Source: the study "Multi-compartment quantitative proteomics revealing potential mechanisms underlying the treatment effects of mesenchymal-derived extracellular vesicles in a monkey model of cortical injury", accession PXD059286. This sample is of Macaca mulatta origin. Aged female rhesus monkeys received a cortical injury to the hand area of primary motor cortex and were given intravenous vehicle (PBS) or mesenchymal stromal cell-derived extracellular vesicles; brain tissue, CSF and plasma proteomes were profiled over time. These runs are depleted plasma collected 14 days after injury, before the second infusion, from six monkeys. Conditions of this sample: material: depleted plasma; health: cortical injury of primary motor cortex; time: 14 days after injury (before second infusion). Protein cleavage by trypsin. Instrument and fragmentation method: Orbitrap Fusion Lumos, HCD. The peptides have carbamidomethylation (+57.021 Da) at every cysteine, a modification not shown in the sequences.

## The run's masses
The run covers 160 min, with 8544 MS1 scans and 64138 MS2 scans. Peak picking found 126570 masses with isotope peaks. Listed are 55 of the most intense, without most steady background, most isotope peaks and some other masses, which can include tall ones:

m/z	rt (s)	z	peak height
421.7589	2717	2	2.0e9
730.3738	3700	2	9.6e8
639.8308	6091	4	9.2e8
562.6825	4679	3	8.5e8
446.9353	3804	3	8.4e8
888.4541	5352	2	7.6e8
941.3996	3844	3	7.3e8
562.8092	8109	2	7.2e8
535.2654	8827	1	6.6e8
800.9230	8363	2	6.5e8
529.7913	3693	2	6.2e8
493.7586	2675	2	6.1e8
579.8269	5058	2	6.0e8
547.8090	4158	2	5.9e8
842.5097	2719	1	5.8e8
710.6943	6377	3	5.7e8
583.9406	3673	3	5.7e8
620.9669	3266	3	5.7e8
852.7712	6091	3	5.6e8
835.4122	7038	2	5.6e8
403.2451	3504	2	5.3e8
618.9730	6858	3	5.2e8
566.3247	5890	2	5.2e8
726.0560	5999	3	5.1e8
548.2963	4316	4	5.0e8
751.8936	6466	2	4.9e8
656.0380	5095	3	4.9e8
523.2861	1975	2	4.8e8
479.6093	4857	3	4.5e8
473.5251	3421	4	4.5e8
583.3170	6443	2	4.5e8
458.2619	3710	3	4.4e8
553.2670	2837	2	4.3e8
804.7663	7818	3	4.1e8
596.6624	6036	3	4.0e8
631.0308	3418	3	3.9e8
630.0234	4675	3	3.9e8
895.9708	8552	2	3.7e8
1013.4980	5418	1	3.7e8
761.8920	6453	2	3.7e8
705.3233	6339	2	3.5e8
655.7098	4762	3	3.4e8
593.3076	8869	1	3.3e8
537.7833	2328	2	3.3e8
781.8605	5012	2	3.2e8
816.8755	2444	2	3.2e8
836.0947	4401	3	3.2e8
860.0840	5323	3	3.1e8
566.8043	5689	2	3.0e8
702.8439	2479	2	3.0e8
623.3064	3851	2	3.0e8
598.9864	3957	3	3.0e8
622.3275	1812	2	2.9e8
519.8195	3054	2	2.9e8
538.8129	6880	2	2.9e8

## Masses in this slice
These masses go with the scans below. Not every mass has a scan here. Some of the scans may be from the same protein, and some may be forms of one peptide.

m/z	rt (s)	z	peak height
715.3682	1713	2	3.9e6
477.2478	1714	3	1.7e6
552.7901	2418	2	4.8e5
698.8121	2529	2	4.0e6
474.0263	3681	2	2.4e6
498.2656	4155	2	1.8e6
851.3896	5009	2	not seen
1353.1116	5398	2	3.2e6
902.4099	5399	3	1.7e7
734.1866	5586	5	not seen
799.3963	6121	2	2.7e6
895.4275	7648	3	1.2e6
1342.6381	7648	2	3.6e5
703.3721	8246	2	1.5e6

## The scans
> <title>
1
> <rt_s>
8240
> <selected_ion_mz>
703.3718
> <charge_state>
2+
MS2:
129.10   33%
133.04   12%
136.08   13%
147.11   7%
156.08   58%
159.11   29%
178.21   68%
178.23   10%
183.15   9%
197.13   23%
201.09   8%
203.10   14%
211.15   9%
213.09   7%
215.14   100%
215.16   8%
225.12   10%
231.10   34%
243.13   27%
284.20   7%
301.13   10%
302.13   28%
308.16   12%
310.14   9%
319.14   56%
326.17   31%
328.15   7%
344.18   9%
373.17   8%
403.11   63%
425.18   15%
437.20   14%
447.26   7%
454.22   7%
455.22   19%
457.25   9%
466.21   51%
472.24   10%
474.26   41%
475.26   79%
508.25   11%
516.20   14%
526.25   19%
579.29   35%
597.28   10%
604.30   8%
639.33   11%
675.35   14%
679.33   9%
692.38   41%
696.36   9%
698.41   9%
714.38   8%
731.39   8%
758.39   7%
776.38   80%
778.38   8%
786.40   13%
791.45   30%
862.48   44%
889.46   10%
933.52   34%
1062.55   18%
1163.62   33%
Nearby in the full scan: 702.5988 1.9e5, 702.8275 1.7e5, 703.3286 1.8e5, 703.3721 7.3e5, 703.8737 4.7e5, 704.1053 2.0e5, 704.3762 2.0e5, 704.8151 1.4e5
Peaks accounted for: 136.08 is Y immonium, 156.08 is y1, 201.09 is int. EA, 203.10 is int. TE-CO, 213.09 is int. TE-H2O, 215.14 is a2, 225.12 is b2-H2O, 231.10 is int. TE, 243.13 is b2, 284.20 is int. AVL, 301.13 is y2-H2O, 302.13 is int. TEA, 319.14 is y2, 326.17 is b3-H2O, 344.18 is b3, 373.17 is int. TEAA, 455.22 is b4-H2O, 466.21 is y3, 526.25 is b5-H2O, 579.29 is y4, 692.38 is y5, 696.36 is b7-H2O, 791.45 is y6, 862.48 is y7, 933.52 is y8, 1163.62 is y10
Top candidate: EITEAAVLLFYH
Confidence: almost certain

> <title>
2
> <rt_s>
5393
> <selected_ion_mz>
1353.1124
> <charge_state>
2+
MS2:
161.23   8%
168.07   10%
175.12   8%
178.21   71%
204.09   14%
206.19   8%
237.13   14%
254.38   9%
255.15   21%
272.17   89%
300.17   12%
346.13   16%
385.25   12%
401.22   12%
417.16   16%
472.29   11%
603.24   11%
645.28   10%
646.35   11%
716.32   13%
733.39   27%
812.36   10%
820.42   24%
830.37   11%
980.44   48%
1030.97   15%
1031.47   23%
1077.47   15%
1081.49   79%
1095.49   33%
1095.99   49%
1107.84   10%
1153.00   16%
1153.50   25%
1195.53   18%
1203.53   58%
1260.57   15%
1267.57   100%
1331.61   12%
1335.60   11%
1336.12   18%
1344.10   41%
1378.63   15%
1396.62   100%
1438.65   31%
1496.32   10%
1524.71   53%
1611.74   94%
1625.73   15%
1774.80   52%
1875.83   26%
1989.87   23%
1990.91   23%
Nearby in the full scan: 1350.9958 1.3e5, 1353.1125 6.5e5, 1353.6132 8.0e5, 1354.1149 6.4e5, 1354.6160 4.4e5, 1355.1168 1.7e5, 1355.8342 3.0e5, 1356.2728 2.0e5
Peaks accounted for: 175.12 is y1, 255.15 is y2-NH3, 272.17 is y2, 300.17 is b2, 346.13 is int. TDE, 385.25 is y3, 401.22 is b3, 417.16 is int. TDEA, 472.29 is y4, 645.28 is b5, 646.35 is y6, 716.32 is b6, 733.39 is y7, 812.36 is b7-H2O, 820.42 is y8, 830.37 is b7, 980.44 is y9, 1030.97 is y18++, 1031.47 is y18++ M+1, 1077.47 is b9-NH3, 1081.49 is y10, 1095.49 is y19++, 1095.99 is y19++ M+1, 1153.00 is y20++, 1153.50 is y20++ M+1, 1203.53 is y21++, 1267.57 is y11, 1344.10 is precursor-H2O++, 1396.62 is y12, 1438.65 is b12, 1524.71 is y13, 1611.74 is y14, 1774.80 is y15, 1875.83 is y16, 1989.87 is y17
Top candidate: WITDEANTYSKEWTCSSSSSLPR
Confidence: almost certain

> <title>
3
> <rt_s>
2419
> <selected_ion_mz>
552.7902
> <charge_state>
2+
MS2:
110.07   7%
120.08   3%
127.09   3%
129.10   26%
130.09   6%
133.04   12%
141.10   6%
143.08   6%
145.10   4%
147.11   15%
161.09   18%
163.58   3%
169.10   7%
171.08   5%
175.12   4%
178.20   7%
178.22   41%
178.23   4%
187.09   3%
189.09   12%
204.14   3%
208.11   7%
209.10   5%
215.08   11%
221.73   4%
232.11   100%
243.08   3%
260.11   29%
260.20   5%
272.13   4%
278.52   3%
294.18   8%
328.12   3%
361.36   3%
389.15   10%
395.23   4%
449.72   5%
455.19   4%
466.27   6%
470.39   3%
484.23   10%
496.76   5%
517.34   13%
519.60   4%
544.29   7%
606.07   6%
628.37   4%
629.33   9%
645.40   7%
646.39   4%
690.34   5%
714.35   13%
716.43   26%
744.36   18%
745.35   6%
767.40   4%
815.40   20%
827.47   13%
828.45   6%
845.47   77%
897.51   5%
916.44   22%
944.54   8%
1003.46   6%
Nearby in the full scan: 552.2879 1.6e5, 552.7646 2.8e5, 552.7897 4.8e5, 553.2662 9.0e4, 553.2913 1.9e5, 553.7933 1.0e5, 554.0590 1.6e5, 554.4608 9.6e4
Peaks accounted for: 129.10 is y1-H2O, 130.09 is y1-NH3, 133.04 is a1, 147.11 is y1, 232.11 is a2, 260.11 is b2, 260.20 is y2, 389.15 is b3, 517.34 is y5, 628.37 is y6-NH3, 645.40 is y6, 716.43 is y7, 827.47 is y8-H2O, 828.45 is y8-NH3, 845.47 is y8, 944.54 is y9
Top candidate: CVEAQGSLLK
Confidence: almost certain

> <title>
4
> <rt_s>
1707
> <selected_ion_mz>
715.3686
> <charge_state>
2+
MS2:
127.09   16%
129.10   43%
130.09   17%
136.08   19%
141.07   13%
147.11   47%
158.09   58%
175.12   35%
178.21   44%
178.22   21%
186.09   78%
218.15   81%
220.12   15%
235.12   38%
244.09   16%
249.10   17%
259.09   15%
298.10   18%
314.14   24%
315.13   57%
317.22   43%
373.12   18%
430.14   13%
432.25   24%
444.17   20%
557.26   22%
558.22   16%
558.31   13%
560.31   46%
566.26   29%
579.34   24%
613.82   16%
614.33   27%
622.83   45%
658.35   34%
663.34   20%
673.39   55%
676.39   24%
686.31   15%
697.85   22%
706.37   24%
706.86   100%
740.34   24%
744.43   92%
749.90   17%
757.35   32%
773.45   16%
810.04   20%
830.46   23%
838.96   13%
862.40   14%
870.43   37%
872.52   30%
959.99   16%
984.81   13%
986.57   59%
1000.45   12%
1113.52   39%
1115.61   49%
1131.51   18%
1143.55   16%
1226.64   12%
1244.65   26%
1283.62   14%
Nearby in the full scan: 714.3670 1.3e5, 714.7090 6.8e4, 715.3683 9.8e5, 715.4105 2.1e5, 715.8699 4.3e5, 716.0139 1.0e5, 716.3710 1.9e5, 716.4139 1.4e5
Peaks accounted for: 129.10 is y1-H2O, 130.09 is y1-NH3, 147.11 is y1, 158.09 is a2, 186.09 is b2, 218.15 is y2, 244.09 is int. EN, 259.09 is int. EE, 298.10 is b3-NH3, 315.13 is b3, 317.22 is y3, 432.25 is y4, 444.17 is b4, 557.26 is b10++, 558.22 is b5, 558.31 is y10++, 560.31 is y5, 613.82 is y11-H2O++, 622.83 is y11++, 658.35 is y12++, 673.39 is y6, 686.31 is b6, 706.37 is precursor-H2O++, 706.86 is precursor-NH3++, 744.43 is y7, 757.35 is b7, 870.43 is b8, 872.52 is y8, 986.57 is y9, 1113.52 is b10, 1115.61 is y10, 1226.64 is y11-H2O, 1244.65 is y11, 1283.62 is b12
Top candidate: NAEENKAIQDVAK
Confidence: almost certain

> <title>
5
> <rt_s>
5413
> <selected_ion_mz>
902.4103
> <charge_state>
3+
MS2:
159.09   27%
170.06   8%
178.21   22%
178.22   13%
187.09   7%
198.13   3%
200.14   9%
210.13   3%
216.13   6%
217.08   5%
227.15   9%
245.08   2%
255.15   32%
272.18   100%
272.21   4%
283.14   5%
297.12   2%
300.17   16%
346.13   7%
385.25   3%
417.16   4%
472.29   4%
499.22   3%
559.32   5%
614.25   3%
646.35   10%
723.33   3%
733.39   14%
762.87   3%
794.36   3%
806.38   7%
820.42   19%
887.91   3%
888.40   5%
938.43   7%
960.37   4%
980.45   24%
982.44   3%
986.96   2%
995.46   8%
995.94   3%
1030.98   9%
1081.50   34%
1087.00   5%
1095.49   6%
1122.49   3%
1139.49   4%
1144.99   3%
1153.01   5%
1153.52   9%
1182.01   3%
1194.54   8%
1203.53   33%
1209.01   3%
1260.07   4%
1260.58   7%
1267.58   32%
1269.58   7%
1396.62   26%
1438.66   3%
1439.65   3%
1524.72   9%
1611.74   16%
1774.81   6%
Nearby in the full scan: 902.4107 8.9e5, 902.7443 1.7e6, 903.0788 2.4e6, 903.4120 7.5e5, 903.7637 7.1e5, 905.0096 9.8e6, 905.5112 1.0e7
The same neutral mass as scan 2, at another charge and at about the same time. The peaks in common include that scan's y12, y13, y14, y15, y18++, y19++, y20++ and y21++.
Peaks accounted for: 159.09 is W immonium, 216.13 is int. SK, 217.08 is int. TD, 245.08 is int. DE, 255.15 is y2-NH3, 272.18 is y2, 300.17 is b2, 346.13 is int. TDE, 385.25 is y3, 417.16 is int. TDEA, 472.29 is y4, 559.32 is y5, 646.35 is y6, 733.39 is y7, 762.87 is y13++, 806.38 is y14++, 820.42 is y8, 887.91 is y15++, 938.43 is y16++, 980.45 is y9, 995.46 is y17++, 1030.98 is y18++, 1081.50 is y10, 1095.49 is y19++, 1153.01 is y20++, 1153.52 is y20++ M+1, 1194.54 is y21-H2O++, 1203.53 is y21++, 1260.07 is y22++, 1260.58 is y22++ M+1, 1267.58 is y11, 1396.62 is y12, 1438.66 is b12, 1439.65 is b12 M+1, 1524.72 is y13, 1611.74 is y14, 1774.81 is y15
Top candidate: WITDEANTYSKEWTCSSSSSLPR
Confidence: almost certain

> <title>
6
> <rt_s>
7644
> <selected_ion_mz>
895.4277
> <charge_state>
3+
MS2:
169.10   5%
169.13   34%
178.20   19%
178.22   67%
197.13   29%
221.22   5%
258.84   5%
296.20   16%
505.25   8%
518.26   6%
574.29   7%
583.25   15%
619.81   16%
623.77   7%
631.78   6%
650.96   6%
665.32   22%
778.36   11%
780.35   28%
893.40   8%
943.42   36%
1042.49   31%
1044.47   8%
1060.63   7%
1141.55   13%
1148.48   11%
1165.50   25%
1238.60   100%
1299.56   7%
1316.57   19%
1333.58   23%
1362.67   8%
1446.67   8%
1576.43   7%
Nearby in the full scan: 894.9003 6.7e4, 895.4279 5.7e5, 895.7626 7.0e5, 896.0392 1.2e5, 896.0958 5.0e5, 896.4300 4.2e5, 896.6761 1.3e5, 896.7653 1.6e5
Peaks accounted for: 169.10 is int. PA, 169.13 is int. PV-CO, 197.13 is int. PV, 296.20 is int. PVV, 505.25 is b5, 518.26 is y5, 574.29 is int. PVVYD, 619.81 is y11++, 665.32 is y6, 778.36 is b7, 780.35 is y7, 943.42 is y8, 1042.49 is y9, 1141.55 is y10, 1148.48 is b11-NH3, 1165.50 is b11, 1238.60 is y11, 1316.57 is b13-NH3, 1333.58 is b13, 1446.67 is b14
Top candidate: YGVGQCITDNGPAIPVVYDFGDAQK
Confidence: highly likely

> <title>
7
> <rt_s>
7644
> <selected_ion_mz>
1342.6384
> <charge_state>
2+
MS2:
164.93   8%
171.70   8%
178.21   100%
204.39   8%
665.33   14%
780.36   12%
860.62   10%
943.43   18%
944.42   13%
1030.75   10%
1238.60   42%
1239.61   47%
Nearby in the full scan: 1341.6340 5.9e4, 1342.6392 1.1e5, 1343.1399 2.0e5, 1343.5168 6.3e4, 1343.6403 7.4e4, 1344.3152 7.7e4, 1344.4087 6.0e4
The same neutral mass as scan 6, in a different charge state and at about the same time. Recurring here: scan 6's y6, y7, y8 and y11.
Peaks accounted for: 665.33 is y6, 780.36 is y7, 943.43 is y8, 1238.60 is y11, 1239.61 is y11 M+1
Top candidate: YGVGQCITDNGPAIPVVYDFGDAQK
Confidence: about even

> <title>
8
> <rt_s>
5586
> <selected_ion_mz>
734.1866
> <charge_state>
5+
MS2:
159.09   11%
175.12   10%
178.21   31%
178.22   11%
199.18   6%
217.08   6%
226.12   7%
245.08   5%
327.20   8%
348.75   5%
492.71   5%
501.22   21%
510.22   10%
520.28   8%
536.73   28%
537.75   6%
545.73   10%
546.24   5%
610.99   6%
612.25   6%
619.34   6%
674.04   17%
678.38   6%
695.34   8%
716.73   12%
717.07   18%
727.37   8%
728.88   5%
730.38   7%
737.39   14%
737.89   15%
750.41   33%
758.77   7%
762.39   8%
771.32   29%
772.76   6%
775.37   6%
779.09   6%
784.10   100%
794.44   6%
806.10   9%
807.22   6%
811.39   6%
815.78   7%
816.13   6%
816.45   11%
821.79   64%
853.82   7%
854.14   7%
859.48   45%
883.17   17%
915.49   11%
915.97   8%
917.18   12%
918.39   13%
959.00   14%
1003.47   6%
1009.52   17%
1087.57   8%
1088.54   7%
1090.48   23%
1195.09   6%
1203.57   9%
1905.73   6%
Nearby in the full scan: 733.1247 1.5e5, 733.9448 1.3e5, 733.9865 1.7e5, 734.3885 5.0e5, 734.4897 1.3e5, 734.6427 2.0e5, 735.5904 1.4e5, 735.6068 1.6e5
Peaks accounted for: no assignments
Top candidate: no reliable match

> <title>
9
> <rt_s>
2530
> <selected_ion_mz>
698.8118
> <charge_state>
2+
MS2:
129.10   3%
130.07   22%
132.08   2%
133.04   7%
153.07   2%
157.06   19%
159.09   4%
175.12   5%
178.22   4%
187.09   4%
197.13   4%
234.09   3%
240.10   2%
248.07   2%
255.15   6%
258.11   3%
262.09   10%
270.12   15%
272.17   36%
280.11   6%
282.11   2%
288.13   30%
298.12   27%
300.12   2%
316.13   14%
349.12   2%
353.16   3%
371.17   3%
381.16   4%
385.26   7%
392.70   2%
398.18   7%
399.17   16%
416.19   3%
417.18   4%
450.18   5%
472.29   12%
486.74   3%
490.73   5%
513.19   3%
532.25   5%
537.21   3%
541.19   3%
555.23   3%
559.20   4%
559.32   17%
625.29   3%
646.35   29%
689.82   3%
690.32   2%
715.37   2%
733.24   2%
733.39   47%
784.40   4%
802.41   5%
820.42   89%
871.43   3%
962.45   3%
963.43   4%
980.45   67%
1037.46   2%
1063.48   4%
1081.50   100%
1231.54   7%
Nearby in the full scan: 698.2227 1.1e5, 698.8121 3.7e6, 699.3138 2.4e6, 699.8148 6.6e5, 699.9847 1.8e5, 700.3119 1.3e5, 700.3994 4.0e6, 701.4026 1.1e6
Relative to scan 5, this peptide measures about 1308.60 Da lighter. The peaks in common include scan 5's y3, y4, y5, y6, y7, y8, y9 and y10.
Peaks accounted for: 133.04 is C(cam) immonium, 159.09 is W immonium, 175.12 is y1, 234.09 is int. TC-CO, 248.07 is int. CS, 255.15 is y2-NH3, 262.09 is int. TC, 272.17 is y2, 288.13 is a2, 298.12 is b2-H2O, 316.13 is b2, 349.12 is int. TCS, 385.26 is y3, 399.17 is b3-H2O, 417.18 is b3, 472.29 is y4, 490.73 is y9++, 532.25 is y10-H2O++, 559.20 is b4-H2O, 559.32 is y5, 625.29 is y11-H2O++, 646.35 is y6, 715.37 is y7-H2O, 733.39 is y7, 802.41 is y8-H2O, 820.42 is y8, 962.45 is y9-H2O, 980.45 is y9, 1063.48 is y10-H2O, 1081.50 is y10
Top candidate: EWTCSSSSSLPR
Confidence: almost certain

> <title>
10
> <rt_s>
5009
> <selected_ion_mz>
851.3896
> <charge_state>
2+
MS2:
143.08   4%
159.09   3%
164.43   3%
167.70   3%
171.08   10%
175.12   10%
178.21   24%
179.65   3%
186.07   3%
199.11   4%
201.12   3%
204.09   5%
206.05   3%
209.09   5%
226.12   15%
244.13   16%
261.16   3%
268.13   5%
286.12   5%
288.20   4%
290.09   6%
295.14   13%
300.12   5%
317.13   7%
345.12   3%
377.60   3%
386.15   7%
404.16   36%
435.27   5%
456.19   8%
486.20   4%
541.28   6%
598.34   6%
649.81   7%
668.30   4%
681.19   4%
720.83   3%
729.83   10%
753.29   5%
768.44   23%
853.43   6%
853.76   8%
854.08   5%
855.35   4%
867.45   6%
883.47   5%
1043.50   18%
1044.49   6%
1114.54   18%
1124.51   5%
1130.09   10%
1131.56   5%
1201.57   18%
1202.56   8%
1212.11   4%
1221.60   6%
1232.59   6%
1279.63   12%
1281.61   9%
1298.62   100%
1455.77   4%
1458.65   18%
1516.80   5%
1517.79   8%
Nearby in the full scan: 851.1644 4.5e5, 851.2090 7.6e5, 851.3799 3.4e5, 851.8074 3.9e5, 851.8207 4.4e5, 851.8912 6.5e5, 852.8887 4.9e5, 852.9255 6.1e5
Peaks accounted for: 175.12 is y1, 226.12 is b2-H2O, 244.13 is b2, 261.16 is int. FL, 288.20 is y2, 345.12 is int. CPS, 386.15 is b3-H2O, 404.16 is b3, 435.27 is y3, 598.34 is y4, 649.81 is y11++, 720.83 is y12-H2O++, 729.83 is y12++, 768.44 is y6, 883.47 is y7, 1043.50 is y8, 1114.54 is y9, 1201.57 is y10, 1281.61 is y11-NH3, 1298.62 is y11, 1458.65 is y12
Top candidate: DKCPSACDGLYFLR
Confidence: almost certain

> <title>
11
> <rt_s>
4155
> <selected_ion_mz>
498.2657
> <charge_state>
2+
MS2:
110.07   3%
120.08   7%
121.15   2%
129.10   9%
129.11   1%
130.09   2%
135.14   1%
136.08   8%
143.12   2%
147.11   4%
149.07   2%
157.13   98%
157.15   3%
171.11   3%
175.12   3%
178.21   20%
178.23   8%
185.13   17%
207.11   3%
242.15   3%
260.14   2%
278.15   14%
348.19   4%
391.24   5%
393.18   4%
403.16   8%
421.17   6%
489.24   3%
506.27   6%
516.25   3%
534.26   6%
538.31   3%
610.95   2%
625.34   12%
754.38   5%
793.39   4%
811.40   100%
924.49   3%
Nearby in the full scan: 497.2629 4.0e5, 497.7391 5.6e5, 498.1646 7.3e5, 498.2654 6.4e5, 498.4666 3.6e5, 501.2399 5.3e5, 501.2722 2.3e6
Peaks accounted for: 120.08 is F immonium, 129.10 is y1-H2O, 130.09 is y1-NH3, 143.12 is int. IG-CO, 147.11 is y1, 157.13 is a2, 171.11 is int. IG, 185.13 is b2, 242.15 is b3, 260.14 is y2-H2O, 278.15 is y2, 348.19 is int. SFI, 391.24 is y3, 421.17 is int. GESF, 538.31 is y4, 625.34 is y5, 754.38 is y6, 793.39 is y7-H2O, 811.40 is y7, 924.49 is y8
Top candidate: AIGESFIMK
Confidence: almost certain

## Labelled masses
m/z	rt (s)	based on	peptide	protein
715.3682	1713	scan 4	NAEENKAIQDVAK	MBL1
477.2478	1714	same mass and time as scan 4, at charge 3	NAEENKAIQDVAK	MBL1
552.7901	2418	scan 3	CVEAQGSLLK	ADAMTS13
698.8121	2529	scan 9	EWTCSSSSSLPR	Fibrinogen C-terminal domain-containing protein (G7ME81)
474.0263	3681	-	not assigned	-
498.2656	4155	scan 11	AIGESFIMK	a variant or close relative of ADAMTS13
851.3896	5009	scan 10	DKCPSACDGLYFLR	Fibrinogen C-terminal domain-containing protein (G7ME81)
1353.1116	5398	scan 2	WITDEANTYSKEWTCSSSSSLPR	Fibrinogen C-terminal domain-containing protein (G7ME81)
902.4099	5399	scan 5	WITDEANTYSKEWTCSSSSSLPR	Fibrinogen C-terminal domain-containing protein (G7ME81)
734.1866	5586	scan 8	not assigned	-
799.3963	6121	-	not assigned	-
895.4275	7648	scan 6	YGVGQCITDNGPAIPVVYDFGDAQK	Fibrinogen C-terminal domain-containing protein (G7ME81)
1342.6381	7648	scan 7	YGVGQCITDNGPAIPVVYDFGDAQK (uncertain)	Fibrinogen C-terminal domain-containing protein (G7ME81), if the peptide is right
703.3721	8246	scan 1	EITEAAVLLFYH	Fibrinogen C-terminal domain-containing protein (G7ME81)

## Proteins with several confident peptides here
- Scans 1, 2, 5, 6, 9 and 10: 5 peptides of Fibrinogen C-terminal domain-containing protein (EGK_01516, G7ME81). These scans cover residues 17-39, 46-59, 194-218 and 302-313 of its 313 residues. Scan 7 may belong here too.
- Scans 3 and 11: 2 peptides of ADAM metallopeptidase with thrombospondin type 1 motif 13 (ADAMTS13, F6R6A8) or of its close relatives.